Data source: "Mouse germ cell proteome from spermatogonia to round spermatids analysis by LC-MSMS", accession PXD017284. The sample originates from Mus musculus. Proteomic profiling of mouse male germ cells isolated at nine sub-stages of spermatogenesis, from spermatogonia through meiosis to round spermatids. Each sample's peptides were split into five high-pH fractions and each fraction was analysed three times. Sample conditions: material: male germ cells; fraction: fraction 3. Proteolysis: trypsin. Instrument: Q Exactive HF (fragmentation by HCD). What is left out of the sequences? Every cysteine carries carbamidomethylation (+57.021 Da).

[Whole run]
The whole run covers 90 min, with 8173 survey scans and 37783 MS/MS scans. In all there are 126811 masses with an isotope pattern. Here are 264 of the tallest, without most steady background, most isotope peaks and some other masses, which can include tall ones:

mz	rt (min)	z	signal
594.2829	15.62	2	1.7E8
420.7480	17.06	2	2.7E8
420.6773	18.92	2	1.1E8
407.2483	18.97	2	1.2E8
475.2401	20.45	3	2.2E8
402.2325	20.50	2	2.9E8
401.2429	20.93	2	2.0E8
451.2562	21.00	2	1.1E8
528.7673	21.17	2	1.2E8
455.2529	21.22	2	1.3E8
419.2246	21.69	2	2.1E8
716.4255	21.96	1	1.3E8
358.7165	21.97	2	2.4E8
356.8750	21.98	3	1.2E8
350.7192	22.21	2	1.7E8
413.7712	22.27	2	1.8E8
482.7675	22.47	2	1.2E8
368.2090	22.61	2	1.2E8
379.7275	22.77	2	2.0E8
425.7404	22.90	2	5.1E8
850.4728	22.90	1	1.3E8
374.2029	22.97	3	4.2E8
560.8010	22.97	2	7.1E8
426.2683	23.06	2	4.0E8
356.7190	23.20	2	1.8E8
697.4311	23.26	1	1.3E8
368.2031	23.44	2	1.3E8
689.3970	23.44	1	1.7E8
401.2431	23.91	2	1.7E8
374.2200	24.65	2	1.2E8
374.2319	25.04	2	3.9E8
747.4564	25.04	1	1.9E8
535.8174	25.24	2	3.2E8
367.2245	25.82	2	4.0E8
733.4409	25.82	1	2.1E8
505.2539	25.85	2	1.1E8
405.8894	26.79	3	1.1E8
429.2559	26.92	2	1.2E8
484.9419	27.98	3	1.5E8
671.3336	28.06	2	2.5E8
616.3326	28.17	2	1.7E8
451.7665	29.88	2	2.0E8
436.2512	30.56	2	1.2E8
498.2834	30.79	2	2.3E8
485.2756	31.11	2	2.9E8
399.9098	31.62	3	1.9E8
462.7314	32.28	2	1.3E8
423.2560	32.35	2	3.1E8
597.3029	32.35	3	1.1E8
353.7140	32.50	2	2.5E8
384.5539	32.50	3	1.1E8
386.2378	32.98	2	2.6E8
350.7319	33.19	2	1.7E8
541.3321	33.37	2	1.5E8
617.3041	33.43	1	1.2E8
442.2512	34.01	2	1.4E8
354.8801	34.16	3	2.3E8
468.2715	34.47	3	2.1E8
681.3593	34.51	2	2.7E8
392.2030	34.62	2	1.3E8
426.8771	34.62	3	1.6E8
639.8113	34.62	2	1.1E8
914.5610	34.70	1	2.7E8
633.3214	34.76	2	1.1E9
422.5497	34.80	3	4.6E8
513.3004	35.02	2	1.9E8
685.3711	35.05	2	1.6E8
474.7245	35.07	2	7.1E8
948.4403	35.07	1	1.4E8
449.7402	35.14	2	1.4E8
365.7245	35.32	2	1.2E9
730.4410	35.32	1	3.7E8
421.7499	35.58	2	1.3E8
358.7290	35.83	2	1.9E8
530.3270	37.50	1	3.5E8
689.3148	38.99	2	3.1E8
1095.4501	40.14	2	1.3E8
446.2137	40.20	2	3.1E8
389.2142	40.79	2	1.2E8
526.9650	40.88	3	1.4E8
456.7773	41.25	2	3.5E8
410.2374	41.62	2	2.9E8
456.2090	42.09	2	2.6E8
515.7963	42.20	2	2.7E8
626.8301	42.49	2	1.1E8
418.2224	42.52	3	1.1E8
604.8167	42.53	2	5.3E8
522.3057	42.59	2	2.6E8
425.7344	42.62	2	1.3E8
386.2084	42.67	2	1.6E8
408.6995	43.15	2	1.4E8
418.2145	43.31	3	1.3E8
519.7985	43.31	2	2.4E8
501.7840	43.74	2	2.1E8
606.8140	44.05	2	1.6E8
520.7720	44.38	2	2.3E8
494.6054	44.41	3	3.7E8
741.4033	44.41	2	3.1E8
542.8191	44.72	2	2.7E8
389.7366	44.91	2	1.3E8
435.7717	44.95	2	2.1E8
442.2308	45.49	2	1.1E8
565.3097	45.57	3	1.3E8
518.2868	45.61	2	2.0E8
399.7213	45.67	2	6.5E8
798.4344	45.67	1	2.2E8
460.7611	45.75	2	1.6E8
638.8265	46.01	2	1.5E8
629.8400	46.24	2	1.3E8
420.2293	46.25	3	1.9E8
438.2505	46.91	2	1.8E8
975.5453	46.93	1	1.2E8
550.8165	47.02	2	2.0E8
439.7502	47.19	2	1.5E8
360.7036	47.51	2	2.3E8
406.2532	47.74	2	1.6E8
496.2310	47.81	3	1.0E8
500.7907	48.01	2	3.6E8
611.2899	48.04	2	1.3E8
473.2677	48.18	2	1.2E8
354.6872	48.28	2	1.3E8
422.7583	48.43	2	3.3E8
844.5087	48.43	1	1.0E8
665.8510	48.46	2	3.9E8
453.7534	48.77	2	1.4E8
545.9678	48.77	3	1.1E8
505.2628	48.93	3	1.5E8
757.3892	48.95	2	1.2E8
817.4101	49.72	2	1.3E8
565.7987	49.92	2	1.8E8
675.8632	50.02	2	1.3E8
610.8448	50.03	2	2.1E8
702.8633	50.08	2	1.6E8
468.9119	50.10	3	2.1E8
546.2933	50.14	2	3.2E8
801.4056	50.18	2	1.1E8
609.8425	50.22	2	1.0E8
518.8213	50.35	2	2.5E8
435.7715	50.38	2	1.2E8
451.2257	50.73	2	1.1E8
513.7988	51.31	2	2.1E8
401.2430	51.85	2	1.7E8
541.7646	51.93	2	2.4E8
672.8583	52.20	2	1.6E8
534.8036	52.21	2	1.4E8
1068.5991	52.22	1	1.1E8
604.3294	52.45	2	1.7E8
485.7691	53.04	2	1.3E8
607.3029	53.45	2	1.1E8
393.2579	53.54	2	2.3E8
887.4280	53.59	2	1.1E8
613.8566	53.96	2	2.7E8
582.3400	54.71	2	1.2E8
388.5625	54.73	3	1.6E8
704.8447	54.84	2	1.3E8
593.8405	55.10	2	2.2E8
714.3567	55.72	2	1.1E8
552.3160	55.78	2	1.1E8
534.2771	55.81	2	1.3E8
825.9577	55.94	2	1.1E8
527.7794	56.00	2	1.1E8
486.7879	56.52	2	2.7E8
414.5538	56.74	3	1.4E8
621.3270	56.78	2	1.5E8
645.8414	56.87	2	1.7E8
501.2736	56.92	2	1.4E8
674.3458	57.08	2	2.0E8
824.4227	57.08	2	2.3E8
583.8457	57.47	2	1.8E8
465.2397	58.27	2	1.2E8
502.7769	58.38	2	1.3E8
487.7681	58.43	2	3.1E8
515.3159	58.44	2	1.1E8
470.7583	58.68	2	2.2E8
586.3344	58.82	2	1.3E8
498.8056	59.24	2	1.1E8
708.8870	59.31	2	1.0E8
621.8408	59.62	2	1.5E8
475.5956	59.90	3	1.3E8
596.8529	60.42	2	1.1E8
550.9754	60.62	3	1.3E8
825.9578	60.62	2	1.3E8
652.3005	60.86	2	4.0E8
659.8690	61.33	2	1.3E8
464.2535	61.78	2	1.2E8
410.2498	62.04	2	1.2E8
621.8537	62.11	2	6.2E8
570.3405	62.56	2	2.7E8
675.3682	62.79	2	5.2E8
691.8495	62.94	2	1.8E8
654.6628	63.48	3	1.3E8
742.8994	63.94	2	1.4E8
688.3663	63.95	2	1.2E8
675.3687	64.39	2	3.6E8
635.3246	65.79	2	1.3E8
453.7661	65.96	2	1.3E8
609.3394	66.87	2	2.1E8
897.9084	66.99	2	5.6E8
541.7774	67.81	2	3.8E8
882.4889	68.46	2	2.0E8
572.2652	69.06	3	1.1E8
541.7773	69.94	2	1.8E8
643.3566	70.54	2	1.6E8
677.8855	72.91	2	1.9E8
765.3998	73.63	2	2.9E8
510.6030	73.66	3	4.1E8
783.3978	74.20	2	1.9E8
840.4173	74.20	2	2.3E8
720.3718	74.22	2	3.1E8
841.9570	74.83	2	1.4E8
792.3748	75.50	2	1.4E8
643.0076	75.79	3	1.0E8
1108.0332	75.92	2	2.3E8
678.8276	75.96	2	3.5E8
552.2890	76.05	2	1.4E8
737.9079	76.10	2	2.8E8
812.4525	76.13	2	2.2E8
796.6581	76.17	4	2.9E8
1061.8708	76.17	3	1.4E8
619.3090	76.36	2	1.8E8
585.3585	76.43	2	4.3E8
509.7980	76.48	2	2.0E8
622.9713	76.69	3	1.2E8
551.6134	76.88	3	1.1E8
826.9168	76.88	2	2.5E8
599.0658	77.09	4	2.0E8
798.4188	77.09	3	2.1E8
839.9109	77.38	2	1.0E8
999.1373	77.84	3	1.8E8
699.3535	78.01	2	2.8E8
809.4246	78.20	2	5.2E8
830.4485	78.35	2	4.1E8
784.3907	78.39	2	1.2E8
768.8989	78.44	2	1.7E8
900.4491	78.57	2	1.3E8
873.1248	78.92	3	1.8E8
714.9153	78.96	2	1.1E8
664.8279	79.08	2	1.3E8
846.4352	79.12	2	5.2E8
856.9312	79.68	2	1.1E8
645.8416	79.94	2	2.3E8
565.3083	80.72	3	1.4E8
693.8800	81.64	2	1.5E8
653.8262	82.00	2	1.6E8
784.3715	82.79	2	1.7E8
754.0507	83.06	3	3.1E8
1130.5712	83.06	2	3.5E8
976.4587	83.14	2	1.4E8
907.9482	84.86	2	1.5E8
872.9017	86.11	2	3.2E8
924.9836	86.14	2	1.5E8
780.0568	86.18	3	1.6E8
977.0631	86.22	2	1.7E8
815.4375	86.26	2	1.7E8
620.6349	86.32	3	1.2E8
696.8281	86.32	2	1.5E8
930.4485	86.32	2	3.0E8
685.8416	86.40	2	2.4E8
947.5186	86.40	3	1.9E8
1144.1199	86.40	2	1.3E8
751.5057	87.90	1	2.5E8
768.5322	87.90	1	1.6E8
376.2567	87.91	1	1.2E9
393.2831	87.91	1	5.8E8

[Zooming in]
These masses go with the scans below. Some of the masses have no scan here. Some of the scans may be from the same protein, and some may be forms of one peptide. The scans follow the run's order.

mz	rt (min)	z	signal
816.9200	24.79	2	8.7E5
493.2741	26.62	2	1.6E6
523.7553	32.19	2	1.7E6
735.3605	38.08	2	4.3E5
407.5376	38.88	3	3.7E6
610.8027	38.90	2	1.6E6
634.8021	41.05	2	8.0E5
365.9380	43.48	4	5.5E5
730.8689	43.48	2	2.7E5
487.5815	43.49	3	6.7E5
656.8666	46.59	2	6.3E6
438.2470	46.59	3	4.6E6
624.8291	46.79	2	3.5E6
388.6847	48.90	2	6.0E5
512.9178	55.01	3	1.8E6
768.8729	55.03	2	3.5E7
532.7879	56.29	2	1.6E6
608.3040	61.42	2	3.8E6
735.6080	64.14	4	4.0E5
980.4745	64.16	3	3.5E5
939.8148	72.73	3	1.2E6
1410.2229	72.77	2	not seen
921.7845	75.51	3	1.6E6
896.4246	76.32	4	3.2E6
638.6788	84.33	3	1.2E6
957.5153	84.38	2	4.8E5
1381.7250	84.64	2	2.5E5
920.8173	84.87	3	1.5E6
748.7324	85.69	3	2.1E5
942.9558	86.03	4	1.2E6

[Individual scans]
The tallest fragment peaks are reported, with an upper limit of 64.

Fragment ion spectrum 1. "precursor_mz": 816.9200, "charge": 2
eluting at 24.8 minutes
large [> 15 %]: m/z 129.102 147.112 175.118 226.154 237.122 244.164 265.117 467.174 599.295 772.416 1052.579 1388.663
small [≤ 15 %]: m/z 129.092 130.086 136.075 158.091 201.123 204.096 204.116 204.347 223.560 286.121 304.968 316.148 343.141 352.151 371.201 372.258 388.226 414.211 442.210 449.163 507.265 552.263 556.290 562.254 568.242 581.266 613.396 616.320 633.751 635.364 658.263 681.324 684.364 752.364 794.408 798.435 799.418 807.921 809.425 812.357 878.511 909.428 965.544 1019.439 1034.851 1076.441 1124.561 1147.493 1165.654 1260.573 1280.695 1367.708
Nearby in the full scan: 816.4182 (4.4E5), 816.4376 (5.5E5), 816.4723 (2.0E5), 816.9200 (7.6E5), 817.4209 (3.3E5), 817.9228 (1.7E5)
Peak assignments: 129.102: y1-H2O, 130.086: y1-NH3, 136.075: imm(Y), 147.112: y1, 201.123: internal IS, 226.154: y2-H2O, 237.122: a2, 244.164: y2, 265.117: b2, 316.148: internal SDI, 352.151: b3, 372.258: y3, 449.163: b4-H2O, 467.174: b4, 562.254: b5-H2O, 613.396: y6, 684.364: y13++, 878.511: y8, 965.544: y9, 1019.439: b9, 1052.579: y10, 1076.441: b10, 1147.493: b11, 1165.654: y11, 1260.573: b12, 1280.695: y12, 1367.708: y13, 1388.663: b13
Sequence: TYSDISSHQGALKPK as its M+1 isotope [0.99]
From: RNA exonuclease 4 (Rexo4, Q6PAQ4)

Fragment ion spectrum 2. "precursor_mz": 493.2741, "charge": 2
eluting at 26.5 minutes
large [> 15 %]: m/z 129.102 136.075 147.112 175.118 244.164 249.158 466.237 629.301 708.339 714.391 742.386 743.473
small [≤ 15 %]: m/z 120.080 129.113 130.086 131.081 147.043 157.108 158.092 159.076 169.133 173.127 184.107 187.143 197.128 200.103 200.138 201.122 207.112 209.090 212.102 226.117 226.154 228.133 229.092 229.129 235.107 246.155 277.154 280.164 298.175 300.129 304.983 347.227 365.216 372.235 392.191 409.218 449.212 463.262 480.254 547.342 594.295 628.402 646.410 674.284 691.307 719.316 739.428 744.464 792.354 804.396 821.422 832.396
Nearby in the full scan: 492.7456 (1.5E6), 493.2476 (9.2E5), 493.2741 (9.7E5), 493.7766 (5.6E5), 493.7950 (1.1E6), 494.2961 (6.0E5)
Peak assignments: 129.102: y1-H2O, 129.113: a1, 130.086: y1-NH3, 136.075: imm(Y), 147.112: y1, 226.154: y2-H2O, 244.164: y2, 249.158: internal YI-CO, 277.154: internal YI, 449.212: b4-NH3, 466.237: b4, 629.301: b5, 714.391: a6, 742.386: b6, 821.422: b7-H2O
Sequence: RPPDYIPK [0.90]
From: Afadin (Afdn, Q9QZQ1)

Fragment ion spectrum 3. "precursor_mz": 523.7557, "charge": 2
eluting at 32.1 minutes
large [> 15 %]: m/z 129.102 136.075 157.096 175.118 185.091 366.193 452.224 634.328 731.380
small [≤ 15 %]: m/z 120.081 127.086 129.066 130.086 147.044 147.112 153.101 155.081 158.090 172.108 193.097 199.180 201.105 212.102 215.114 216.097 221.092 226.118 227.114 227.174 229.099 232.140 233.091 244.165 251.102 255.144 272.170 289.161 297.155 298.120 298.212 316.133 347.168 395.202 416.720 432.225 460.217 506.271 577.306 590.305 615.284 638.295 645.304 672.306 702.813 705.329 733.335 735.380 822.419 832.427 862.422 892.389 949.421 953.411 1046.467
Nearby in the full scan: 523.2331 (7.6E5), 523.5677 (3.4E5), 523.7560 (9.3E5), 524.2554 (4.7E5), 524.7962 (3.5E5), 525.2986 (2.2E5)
Peak assignments: 127.086: internal PG-CO, 129.066: internal GA, 136.075: imm(Y), 155.081: internal PG, 157.096: a2, 158.090: y1-NH3, 175.118: y1, 185.091: b2, 201.105: internal PM-CO, 226.118: internal PGA, 229.099: internal PM, 255.144: y2-NH3, 272.170: y2, 289.161: y5++, 297.155: internal PGAA, 298.120: b3-H2O, 316.133: b3, 366.193: y7++, 460.217: internal PGAAY, 506.271: y4, 577.306: y5, 634.328: y6, 731.380: y7, 862.422: y8
Sequence: SPMPGAAYPR [0.99]
From: SWI/SNF-related matrix-associated actin-dependent regulator of chromatin subfamily D member 1 (Smarcd1, Q61466)

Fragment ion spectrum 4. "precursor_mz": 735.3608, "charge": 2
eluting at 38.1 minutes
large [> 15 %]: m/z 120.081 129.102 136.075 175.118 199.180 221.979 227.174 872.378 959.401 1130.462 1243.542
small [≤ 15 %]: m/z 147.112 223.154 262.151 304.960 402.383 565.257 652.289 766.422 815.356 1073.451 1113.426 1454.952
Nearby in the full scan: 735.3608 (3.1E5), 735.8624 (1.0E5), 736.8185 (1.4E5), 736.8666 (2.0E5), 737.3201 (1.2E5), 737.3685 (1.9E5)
Peak assignments: 136.075: imm(Y), 175.118: y1, 199.180: a2, 227.174: b2, 262.151: y2, 565.257: y5, 652.289: y6, 815.356: y7, 872.378: y8, 959.401: y9, 1073.451: y10, 1113.426: y11-NH3, 1130.462: y11, 1243.542: y12
Sequence: ILIGNSGYSSSESR [0.99]
From: Protein-arginine deiminase type-4 (Padi4, Q9Z183)

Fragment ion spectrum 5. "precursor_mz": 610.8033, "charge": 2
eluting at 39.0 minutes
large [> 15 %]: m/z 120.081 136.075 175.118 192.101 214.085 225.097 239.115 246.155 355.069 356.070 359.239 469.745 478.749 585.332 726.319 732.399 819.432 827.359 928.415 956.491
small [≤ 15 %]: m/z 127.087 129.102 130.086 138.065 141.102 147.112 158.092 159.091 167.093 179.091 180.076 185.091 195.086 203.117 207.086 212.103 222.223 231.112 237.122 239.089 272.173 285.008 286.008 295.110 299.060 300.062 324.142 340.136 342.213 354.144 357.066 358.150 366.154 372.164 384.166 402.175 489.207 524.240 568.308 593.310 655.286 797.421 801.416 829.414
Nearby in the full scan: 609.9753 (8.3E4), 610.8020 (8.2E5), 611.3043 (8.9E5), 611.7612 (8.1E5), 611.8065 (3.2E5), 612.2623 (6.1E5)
Peak assignments: 120.081: imm(F), 136.075: imm(Y), 158.092: y1-NH3, 175.118: y1, 207.086: internal HS-H2O, 225.097: internal HS, 237.122: a2, 342.213: y3-NH3, 359.239: y3, 372.164: internal HSF, 384.166: b3-H2O, 402.175: b3, 469.745: y8-H2O++, 478.749: y8++, 489.207: b4, 568.308: y5-NH3, 585.332: y5, 732.399: y6, 801.416: y7-H2O, 819.432: y7, 956.491: y8
Sequence: YTHSFPEALR [0.99]
From: NAD kinase 2, mitochondrial (Nadk2, Q8C5H8)
Looks chimeric with: FM(ox)TTAMYDAR [z=2] - 246.155: y2, 295.110: b2, 524.240: y4, 655.286: y5, 726.319: y6, 928.415: y8

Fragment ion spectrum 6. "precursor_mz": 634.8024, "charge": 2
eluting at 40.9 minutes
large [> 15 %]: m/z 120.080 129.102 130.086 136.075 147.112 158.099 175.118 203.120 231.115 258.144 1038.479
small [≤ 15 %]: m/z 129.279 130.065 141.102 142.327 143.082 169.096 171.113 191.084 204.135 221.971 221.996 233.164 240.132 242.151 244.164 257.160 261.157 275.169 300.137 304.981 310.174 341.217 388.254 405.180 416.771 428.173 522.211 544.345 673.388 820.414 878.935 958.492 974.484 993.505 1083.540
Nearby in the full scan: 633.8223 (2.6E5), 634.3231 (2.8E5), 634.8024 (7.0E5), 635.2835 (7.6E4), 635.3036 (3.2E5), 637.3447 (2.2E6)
Peak assignments: 129.102: y1-H2O, 130.086: y1-NH3, 147.112: y1, 203.120: a2, 231.115: b2, 242.151: internal IQ, 257.160: y2-H2O, 258.144: y2-NH3, 275.169: y2, 300.137: b3-H2O, 341.217: internal VIQ, 388.254: y3, 544.345: y5, 673.388: y6, 820.414: y7, 1038.479: y9
Sequence: MVSMM(ox)EGVIQK [0.95]
From: Afadin (Afdn, Q9QZQ1)

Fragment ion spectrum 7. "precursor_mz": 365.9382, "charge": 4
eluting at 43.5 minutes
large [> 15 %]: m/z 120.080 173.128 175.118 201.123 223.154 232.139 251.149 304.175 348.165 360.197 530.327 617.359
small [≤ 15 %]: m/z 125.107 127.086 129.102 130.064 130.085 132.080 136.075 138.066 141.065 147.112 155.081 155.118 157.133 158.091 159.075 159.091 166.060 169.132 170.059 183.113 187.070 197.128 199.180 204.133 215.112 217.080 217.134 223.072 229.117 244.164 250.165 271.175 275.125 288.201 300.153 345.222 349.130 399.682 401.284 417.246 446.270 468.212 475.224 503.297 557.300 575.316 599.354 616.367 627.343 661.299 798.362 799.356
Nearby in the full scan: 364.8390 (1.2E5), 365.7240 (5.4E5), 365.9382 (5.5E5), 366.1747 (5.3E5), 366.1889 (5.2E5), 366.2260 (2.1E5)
Peak assignments: 157.133: a2, 158.091: y1-NH3, 159.091: imm(W), 175.118: y1, 300.153: b3, 360.197: y3, 399.682: y6++, 468.212: y7++, 475.224: y4, 661.299: y5, 798.362: y6
Sequence: LADIIHHWN(deam)ANR [0.90]; or LADIIHHWNAN(deam)R [0.05]
Positional isomers that this scan does not fully resolve.
From: Afadin (Afdn, Q9QZQ1)

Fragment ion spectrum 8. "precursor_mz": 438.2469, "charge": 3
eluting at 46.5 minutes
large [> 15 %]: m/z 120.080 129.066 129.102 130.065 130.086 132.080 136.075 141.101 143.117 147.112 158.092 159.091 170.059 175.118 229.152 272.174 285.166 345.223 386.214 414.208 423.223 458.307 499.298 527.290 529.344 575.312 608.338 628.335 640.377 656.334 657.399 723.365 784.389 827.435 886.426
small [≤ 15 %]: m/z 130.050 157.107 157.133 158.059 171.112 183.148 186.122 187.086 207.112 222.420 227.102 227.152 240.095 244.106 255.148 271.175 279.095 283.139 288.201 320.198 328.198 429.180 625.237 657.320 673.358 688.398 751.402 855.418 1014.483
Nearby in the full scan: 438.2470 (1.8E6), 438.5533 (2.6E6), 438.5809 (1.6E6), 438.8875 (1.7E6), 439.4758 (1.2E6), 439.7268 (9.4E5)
Peak assignments: 143.117: internal LG-CO, 157.107: y1-H2O, 158.092: y1-NH3, 171.112: internal LG, 175.118: y1, 271.175: y2-NH3, 285.166: b2, 288.201: y2, 328.198: y3-NH3, 345.223: y3, 386.214: a3, 414.208: b3, 458.307: y4, 499.298: a4, 527.290: b4, 529.344: y5, 628.335: a5, 640.377: y6-NH3, 656.334: b5, 657.399: y6, 784.389: b6
Sequence: RQELEQALGIR [0.99]
From: SWI/SNF-related matrix-associated actin-dependent regulator of chromatin subfamily D member 1 (Smarcd1, Q61466)

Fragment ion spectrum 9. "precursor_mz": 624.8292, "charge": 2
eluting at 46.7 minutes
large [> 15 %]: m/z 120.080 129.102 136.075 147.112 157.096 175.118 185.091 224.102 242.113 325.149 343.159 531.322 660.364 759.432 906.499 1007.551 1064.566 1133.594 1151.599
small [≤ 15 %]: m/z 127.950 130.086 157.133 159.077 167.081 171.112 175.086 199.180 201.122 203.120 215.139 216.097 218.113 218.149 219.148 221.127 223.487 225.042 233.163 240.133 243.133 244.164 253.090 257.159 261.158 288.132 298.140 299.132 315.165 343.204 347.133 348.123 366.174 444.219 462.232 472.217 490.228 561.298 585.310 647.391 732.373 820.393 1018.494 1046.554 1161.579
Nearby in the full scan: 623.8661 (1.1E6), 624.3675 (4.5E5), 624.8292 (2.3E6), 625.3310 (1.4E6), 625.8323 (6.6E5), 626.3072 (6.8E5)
Peak assignments: 120.080: imm(F), 157.096: a2, 159.077: internal GT, 167.081: b2-H2O, 175.118: y1, 185.091: b2, 201.122: internal SI, 224.102: b3-H2O, 242.113: b3, 257.159: y2-NH3, 315.165: a4, 325.149: b4-H2O, 343.159: b4, 462.232: a5, 472.217: b5-H2O, 490.228: b5, 531.322: y5, 660.364: y6, 759.432: y7, 906.499: y8, 1007.551: y9, 1046.554: y10-H2O, 1064.566: y10, 1133.594: y11-H2O, 1151.599: y11
Sequence: PSGTFVEGSIVR [0.99]
From: Structural maintenance of chromosomes protein 5 (Smc5, Q8CG46)

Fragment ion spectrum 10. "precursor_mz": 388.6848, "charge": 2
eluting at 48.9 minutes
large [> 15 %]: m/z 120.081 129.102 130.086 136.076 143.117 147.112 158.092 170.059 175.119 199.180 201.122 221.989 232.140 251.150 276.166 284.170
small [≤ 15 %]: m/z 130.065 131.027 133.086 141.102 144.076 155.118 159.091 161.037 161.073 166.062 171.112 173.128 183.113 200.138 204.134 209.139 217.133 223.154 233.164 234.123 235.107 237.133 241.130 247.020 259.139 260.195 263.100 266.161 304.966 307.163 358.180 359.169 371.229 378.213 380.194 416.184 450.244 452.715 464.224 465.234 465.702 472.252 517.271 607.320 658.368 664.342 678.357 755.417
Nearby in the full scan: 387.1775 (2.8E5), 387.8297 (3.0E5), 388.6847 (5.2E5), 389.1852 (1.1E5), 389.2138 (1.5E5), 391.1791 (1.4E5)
Peak assignments: no ion series assigned
Sequence: unknown

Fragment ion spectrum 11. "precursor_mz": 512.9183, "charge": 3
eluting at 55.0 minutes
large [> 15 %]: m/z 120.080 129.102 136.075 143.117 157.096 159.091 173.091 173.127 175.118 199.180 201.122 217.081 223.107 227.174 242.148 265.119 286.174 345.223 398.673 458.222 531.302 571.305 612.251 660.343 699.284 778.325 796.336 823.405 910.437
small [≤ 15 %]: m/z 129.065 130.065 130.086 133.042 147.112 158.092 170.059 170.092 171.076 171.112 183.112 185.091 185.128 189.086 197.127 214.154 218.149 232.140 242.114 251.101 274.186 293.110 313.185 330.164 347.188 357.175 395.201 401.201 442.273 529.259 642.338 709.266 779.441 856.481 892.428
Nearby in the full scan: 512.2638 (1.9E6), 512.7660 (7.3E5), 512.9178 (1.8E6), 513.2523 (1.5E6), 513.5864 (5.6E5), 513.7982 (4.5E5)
Peak assignments: 133.042: imm(C(cam)), 136.075: imm(Y), 158.092: y1-NH3, 175.118: y1, 189.086: a2, 217.081: b2, 232.140: y2, 242.114: internal PSG, 313.185: internal QIA, 330.164: b3, 357.175: internal DIQ, 395.201: y3, 398.673: y7++, 458.222: b4, 571.305: b5, 612.251: y5, 642.338: b6, 699.284: y6, 778.325: y7-H2O, 796.336: y7
Sequence: TDIQIAVPSGCYGR [0.99]
From: Deoxyuridine 5'-triphosphate nucleotidohydrolase (Dut, Q9CQ43)
Looks chimeric with: ISYEWAVR [z=2] - 201.122: b2, 274.186: y2, 345.223: y3, 531.302: y4, 660.343: y5, 823.405: y6, 910.437: y7

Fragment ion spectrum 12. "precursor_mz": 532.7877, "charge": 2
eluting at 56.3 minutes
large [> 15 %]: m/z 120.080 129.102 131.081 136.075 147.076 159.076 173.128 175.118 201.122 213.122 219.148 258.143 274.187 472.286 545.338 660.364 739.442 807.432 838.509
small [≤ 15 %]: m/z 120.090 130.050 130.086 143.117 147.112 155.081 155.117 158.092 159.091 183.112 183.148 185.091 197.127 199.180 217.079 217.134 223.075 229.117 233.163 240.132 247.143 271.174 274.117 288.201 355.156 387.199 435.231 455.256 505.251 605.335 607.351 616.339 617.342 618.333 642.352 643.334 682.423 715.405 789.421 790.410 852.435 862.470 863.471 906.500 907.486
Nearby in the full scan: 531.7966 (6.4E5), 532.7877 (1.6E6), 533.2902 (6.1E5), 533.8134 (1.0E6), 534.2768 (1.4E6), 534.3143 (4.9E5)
Peak assignments: 120.080: imm(F), 131.081: a2, 158.092: y1-NH3, 159.076: b2, 173.128: internal SI-CO, 175.118: y1, 183.112: internal SI-H2O, 201.122: internal SI, 219.148: internal VF-CO, 240.132: b3-H2O, 247.143: internal VF, 258.143: b3, 271.174: y2-NH3, 288.201: y2, 387.199: b4-H2O, 545.338: y5, 642.352: y6-H2O, 643.334: y6-NH3, 660.364: y6, 789.421: y7-H2O, 790.410: y7-NH3, 807.432: y7, 906.500: y8
Sequence: SAVFN(deam)GSILR [0.99]
From: Breast cancer type 1 susceptibility protein homolog (Brca1, P48754)

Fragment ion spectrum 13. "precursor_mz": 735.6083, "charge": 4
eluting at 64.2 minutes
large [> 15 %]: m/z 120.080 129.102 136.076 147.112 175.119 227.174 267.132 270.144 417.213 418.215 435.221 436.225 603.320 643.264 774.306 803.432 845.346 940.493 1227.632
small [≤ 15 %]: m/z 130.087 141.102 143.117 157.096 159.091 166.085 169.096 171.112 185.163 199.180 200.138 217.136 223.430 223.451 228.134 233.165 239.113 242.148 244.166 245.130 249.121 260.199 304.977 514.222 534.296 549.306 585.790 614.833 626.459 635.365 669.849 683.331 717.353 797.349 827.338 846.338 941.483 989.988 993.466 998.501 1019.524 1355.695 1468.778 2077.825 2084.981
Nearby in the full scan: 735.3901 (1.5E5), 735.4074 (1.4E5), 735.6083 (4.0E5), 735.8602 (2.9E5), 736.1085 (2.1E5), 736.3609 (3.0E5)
Peak assignments: 175.119: y1, 228.134: internal AVG, 239.113: b2, 514.222: b5, 603.320: y5, 643.264: b6, 669.849: y12-NH3++, 774.306: b7, 803.432: y7, 827.338: b8-H2O, 845.346: b8, 940.493: y8, 989.988: y18-NH3++, 998.501: y18++, 1227.632: y11, 1355.695: y12, 1468.778: y13
Sequence: HTSSTEMAVGNENILQSTVHTVSLNNR [0.99]
From: Breast cancer type 1 susceptibility protein homolog (Brca1, P48754)

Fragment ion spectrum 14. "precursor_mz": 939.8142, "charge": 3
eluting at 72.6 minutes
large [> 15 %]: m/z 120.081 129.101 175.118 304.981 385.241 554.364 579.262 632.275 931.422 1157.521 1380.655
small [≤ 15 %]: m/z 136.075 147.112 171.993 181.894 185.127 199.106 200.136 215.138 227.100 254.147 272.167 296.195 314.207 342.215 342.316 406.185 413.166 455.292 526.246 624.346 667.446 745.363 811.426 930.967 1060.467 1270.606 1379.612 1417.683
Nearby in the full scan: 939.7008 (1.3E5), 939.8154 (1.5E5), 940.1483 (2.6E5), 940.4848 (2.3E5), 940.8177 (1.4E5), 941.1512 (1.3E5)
Peak assignments: 120.081: imm(F), 175.118: y1, 199.106: internal PE-CO, 227.100: internal PE, 342.215: b3, 406.185: y3, 413.166: internal PEGE, 455.292: b4, 526.246: internal PEGEL, 554.364: b5, 579.262: y10++, 632.275: y5, 667.446: b6, 745.363: y6, 931.422: y8, 1060.467: y9, 1157.521: y10, 1270.606: y11, 1417.683: y12
Sequence: KNVLVIGTTGSQTTFLPEGELPECAR [0.99]
From: Protein DDI1 homolog 2 (Ddi2, A2ADY9)

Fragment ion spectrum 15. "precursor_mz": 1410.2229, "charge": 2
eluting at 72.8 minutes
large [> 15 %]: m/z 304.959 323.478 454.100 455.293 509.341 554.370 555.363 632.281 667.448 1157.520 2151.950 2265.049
Peak assignments: 455.293: b4, 554.370: b5, 632.281: y5, 667.448: b6, 1157.520: y10
Sequence: KNVLVIGTTGSQTTFLPEGELPECAR as its M+2 isotope [0.60]; or something unlisted [0.40]
From: Protein DDI1 homolog 2 (Ddi2, A2ADY9), if the peptide is right

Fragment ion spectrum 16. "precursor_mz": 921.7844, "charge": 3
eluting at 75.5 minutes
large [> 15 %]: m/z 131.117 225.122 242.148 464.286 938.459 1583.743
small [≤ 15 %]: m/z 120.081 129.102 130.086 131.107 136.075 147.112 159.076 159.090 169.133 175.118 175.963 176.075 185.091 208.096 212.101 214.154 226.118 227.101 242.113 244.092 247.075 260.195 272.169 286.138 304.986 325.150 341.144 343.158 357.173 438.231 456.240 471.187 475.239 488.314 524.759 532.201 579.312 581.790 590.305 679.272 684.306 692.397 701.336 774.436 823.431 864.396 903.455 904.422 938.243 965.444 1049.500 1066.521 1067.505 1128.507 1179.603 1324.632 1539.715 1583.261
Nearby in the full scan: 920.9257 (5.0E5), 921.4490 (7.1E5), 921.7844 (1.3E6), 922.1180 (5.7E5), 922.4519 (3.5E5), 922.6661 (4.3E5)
Peak assignments: 120.081: imm(F), 129.102: y1-H2O, 130.086: y1-NH3, 136.075: imm(Y), 147.112: y1, 260.195: y2, 341.144: internal DPQ, 357.173: internal GGLE, 524.759: y9-H2O++, 581.790: y10-NH3++, 590.305: y10++, 1049.500: y9-NH3, 1066.521: y9, 1179.603: y10, 1583.743: b15
Sequence: YGRATYRGGLEGQSSISMTDPQFLK as its M+1 isotope [0.45]; or something unlisted [0.55]
From: Leucine-rich repeat-containing protein 7 (Lrrc7, Q80TE7), if the peptide is right

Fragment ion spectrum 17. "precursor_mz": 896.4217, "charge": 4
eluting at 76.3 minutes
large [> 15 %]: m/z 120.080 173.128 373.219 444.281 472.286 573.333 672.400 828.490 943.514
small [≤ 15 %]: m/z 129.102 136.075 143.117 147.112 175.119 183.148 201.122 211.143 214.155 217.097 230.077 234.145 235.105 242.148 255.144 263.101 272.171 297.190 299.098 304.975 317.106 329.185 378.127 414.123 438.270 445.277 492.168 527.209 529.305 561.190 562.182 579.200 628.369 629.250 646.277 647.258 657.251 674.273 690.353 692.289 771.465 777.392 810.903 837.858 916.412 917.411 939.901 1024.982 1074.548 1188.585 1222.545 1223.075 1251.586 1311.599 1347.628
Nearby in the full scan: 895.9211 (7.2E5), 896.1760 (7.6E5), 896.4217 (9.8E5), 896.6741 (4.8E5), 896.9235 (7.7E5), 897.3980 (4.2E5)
Peak assignments: 120.080: imm(F), 173.128: internal SI-CO, 175.119: y1, 201.122: internal SI, 214.155: internal IQ-CO, 230.077: internal DN, 235.105: a2, 242.148: internal IQ, 255.144: y2-NH3, 263.101: b2, 272.171: y2, 299.098: internal DNS-H2O, 317.106: internal DNS, 373.219: y3, 378.127: b3, 472.286: y4, 492.168: b4, 561.190: b5-H2O, 562.182: b5-NH3, 573.333: y5, 579.200: b5, 672.400: y6, 674.273: b6-H2O, 692.289: b6, 771.465: y7, 828.490: y8, 916.412: b8-NH3, 917.411: b8-NH3 iso1, 943.514: y9, 1024.982: y18++, 1074.548: y10, 1188.585: y11, 1223.075: y22++, 1251.586: y23++
Sequence: FDDNSIQLFGPGIQ(deam)PHHCDLTNMDGVVTVTPR as its M+1 isotope [0.85]; or something unlisted [0.15]
From: Afadin (Afdn, Q9QZQ1)

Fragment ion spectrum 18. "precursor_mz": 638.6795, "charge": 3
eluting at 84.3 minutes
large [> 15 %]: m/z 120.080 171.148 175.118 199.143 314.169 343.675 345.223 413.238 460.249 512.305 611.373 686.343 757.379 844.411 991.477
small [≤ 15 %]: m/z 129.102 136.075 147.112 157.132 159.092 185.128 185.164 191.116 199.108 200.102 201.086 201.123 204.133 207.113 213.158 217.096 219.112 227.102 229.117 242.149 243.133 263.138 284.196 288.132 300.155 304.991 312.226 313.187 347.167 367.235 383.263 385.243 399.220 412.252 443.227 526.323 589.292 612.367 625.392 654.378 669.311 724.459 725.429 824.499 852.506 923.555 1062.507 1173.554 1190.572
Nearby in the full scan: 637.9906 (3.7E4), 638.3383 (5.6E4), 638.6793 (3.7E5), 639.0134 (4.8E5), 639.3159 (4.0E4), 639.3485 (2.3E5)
Peak assignments: 120.080: imm(F), 157.132: internal LA-CO, 171.148: a2, 175.118: y1, 185.128: internal LA, 185.164: internal VL-CO, 191.116: internal AF-CO, 199.108: internal PE-CO, 199.143: b2, 200.102: internal QA, 201.086: internal AE, 201.123: internal EV-CO, 213.158: internal VL, 219.112: internal AF, 227.102: internal PE, 229.117: internal EV, 242.149: internal IQ, 284.196: internal VLA, 300.155: internal AEV, 312.226: b3, 313.187: internal IQA, 314.169: internal LAE, 343.675: y6++, 345.223: y3, 347.167: internal QAF, 383.263: b4, 412.252: internal VIQA, 413.238: internal VLAE, 443.227: y4-NH3, 460.249: y4, 512.305: b5, 589.292: y5, 611.373: b6, 669.311: y6-NH3, 686.343: y6, 724.459: b7, 757.379: y7, 844.411: y8, 923.555: b9, 991.477: y9, 1062.507: y10, 1173.554: y11-NH3, 1190.572: y11
Sequence: VVLAEVIQAFSAPEN(deam)AVR [0.99]
From: Protein C10 (Grcc10, O35127)

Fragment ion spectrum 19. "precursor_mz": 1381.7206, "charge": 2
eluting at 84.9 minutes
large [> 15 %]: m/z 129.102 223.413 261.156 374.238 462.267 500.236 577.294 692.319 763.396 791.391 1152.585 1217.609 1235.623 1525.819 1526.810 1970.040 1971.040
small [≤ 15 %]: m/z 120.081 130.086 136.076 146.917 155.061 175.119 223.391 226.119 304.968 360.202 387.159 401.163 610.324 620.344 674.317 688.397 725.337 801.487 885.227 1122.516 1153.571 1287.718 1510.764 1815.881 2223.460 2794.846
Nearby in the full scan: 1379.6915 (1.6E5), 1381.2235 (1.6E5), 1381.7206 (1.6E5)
Peak assignments: 120.081: imm(F), 129.102: y1-H2O, 130.086: y1-NH3, 136.076: imm(Y), 261.156: y2, 374.238: y3, 401.163: internal AVDD, 462.267: b4, 577.294: b5, 674.317: b6-H2O, 688.397: y6, 692.319: b6, 763.396: a7, 791.391: b7, 801.487: y7, 1217.609: b11-H2O, 1235.623: b11, 1525.819: y15, 1526.810: y15 iso1, 1970.040: y19, 1971.040: y19 iso1
Sequence: KYAVDDVPFSIPAAAEVADLSNIINK as its M+2 isotope [0.90]
From: Ribosome biogenesis protein WDR12 (Wdr12, Q9JJA4)

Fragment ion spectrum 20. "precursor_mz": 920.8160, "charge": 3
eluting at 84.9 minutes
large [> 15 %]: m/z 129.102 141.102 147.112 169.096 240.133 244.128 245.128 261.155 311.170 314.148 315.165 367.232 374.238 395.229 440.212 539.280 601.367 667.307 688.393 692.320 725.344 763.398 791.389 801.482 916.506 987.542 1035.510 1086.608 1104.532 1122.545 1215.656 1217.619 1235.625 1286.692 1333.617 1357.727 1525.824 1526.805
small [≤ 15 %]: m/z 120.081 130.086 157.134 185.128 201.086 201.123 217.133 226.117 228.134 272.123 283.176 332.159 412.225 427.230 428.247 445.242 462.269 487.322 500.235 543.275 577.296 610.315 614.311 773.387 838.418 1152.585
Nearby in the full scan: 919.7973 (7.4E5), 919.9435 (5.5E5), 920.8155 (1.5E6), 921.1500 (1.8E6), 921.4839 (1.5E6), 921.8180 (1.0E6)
Peak assignments: 120.081: imm(F), 129.102: y1-H2O, 130.086: y1-NH3, 141.102: internal PA-CO, 147.112: y1, 169.096: internal PA, 201.086: internal AE, 201.123: internal SI, 217.133: internal PF-CO, 228.134: internal NI, 240.133: internal PAA, 244.128: y2-NH3, 245.128: internal PF, 261.155: y2, 272.123: internal AAE, 311.170: internal PAAA, 314.148: internal PFS-H2O, 315.165: internal LSN, 332.159: internal PFS, 374.238: y3, 428.247: internal LSNI, 440.212: internal PAAAE, 445.242: b4-NH3, 462.269: b4, 487.322: y4, 539.280: internal PAAAEV, 577.296: b5, 601.367: y5, 688.393: y6, 692.320: b6, 763.398: a7, 791.389: b7, 801.482: y7, 916.506: y8, 987.542: y9, 1035.510: b9, 1086.608: y10, 1104.532: b10-H2O, 1122.545: b10, 1215.656: y11, 1217.619: b11-H2O, 1235.625: b11, 1286.692: y12, 1357.727: y13, 1525.824: y15
Sequence: KYAVDDVPFSIPAAAEVADLSNIINK [0.99]
From: Ribosome biogenesis protein WDR12 (Wdr12, Q9JJA4)

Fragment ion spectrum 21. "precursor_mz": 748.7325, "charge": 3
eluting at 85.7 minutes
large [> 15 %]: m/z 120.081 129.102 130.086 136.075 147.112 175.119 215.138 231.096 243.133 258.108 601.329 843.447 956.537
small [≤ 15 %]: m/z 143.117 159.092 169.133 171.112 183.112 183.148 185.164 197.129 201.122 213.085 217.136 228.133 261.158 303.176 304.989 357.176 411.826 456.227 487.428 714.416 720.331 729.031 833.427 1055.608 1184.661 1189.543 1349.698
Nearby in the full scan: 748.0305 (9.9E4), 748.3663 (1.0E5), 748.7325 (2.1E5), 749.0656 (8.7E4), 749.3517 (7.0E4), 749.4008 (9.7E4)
Peak assignments: 120.081: imm(F), 169.133: internal PV-CO, 175.119: y1, 183.112: internal VT-H2O, 197.129: internal PV, 201.122: internal VT, 213.085: internal TE-H2O, 215.138: internal IE-CO, 217.136: a2, 228.133: internal VQ, 231.096: internal TE, 243.133: internal IE, 258.108: internal QE, 261.158: internal FL, 357.176: internal VQE, 601.329: y5, 714.416: y6, 720.331: b6, 833.427: b7, 843.447: y7, 956.537: y8, 1055.608: y9, 1184.661: y10
Sequence: IMQEAFLVQEVIELPVTER [0.99]
From: TBC1 domain family member 10A (Tbc1d10a, P58802)

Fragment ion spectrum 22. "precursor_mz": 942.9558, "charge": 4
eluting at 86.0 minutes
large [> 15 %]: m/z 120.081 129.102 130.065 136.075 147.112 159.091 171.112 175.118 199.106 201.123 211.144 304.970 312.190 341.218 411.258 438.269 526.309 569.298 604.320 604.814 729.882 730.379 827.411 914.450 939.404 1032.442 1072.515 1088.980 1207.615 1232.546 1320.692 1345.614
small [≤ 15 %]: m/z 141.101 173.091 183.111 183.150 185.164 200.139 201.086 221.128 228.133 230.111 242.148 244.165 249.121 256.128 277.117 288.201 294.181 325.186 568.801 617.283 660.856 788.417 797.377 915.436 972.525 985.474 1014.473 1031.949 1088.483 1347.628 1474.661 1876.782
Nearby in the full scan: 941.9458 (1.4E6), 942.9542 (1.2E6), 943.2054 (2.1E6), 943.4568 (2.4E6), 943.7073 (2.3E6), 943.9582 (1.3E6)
Peak assignments: 159.091: imm(W), 171.112: a2, 173.091: internal EA-CO, 175.118: y1, 183.111: internal VT-H2O, 183.150: internal PL-CO, 199.106: b2, 201.086: internal EA, 201.123: internal VT, 211.144: internal PL, 288.201: y2, 294.181: b3-H2O, 312.190: b3, 411.258: b4, 526.309: y4, 568.801: b11++, 604.320: b12++, 660.856: b13++, 788.417: b16-H2O++, 827.411: y6, 914.450: y7, 985.474: y8, 1031.949: y17++, 1032.442: y17++ iso1, 1072.515: y9, 1088.483: y18++, 1088.980: y18++ iso1, 1207.615: b12, 1232.546: y10, 1320.692: b13, 1345.614: y11, 1474.661: y12, 1876.782: y16
Sequence: TPLVTLSGHTEAISSVLWSDAEEICSASWDHTIR [0.99]
From: Ribosome biogenesis protein WDR12 (Wdr12, Q9JJA4)

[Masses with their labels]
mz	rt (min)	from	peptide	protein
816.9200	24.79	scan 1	TYSDISSHQGALKPK as its M+1 isotope	Rexo4
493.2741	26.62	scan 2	RPPDYIPK	Afdn
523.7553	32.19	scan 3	SPMPGAAYPR	Smarcd1
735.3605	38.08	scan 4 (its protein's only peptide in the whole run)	ILIGNSGYSSSESR	Padi4 (rests on one peptide)
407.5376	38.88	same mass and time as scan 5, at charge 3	YTHSFPEALR	Nadk2
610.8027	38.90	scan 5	YTHSFPEALR	Nadk2
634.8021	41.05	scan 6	MVSMM(ox)EGVIQK	Afdn
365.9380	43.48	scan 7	LADIIHHWN(deam)ANR (site uncertain)	Afdn
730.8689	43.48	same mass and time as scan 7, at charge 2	LADIIHHWN(deam)ANR (site uncertain)	Afdn
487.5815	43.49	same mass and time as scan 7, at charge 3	LADIIHHWN(deam)ANR (site uncertain)	Afdn
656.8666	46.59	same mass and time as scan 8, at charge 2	RQELEQALGIR	Smarcd1
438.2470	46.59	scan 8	RQELEQALGIR	Smarcd1
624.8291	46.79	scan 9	PSGTFVEGSIVR	Smc5
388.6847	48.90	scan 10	unassigned	-
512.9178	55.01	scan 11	TDIQIAVPSGCYGR	Dut
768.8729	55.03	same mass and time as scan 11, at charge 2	TDIQIAVPSGCYGR	Dut
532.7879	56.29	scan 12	SAVFN(deam)GSILR	Brca1
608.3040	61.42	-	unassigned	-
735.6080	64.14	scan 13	HTSSTEMAVGNENILQSTVHTVSLNNR	Brca1
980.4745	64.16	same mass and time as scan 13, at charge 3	HTSSTEMAVGNENILQSTVHTVSLNNR	Brca1
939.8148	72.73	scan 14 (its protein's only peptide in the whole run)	KNVLVIGTTGSQTTFLPEGELPECAR	Ddi2 (rests on one peptide)
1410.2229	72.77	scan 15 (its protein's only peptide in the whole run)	KNVLVIGTTGSQTTFLPEGELPECAR as its M+2 isotope (uncertain)	Ddi2, if the peptide is right (rests on one peptide)
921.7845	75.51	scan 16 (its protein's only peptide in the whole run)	YGRATYRGGLEGQSSISMTDPQFLK as its M+1 isotope (only a guess)	Lrrc7, if the peptide is right (rests on one peptide)
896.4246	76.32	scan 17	FDDNSIQLFGPGIQ(deam)PHHCDLTNMDGVVTVTPR as its M+1 isotope	Afdn
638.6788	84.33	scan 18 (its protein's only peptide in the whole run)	VVLAEVIQAFSAPEN(deam)AVR	Grcc10 (rests on one peptide)
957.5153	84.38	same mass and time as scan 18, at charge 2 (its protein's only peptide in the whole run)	VVLAEVIQAFSAPEN(deam)AVR	Grcc10 (rests on one peptide)
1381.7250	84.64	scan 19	KYAVDDVPFSIPAAAEVADLSNIINK as its M+2 isotope	Wdr12
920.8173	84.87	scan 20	KYAVDDVPFSIPAAAEVADLSNIINK	Wdr12
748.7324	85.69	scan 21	IMQEAFLVQEVIELPVTER	Tbc1d10a
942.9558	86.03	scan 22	TPLVTLSGHTEAISSVLWSDAEEICSASWDHTIR	Wdr12

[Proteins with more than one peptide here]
- Scans 2, 6, 7 and 17: 4 peptides of Afadin (Afdn, Q9QZQ1). These scans cover residues 13-24, 346-353, 433-464 and 670-680 of its 1820 residues.
- Scans 3 and 8: 2 peptides of SWI/SNF-related matrix-associated actin-dependent regulator of chromatin subfamily D member 1 (Smarcd1, Q61466). These scans cover residues 51-60 and 503-513 of its 515 residues.
- Scans 12 and 13: 2 peptides of Breast cancer type 1 susceptibility protein homolog (Brca1, P48754). These scans cover residues 989-1015 and 1137-1146 of its 1812 residues.
- Scans 19, 20 and 22: 2 peptides of Ribosome biogenesis protein WDR12 (Wdr12, Q9JJA4). These scans cover residues 14-39 and 248-281 of its 423 residues.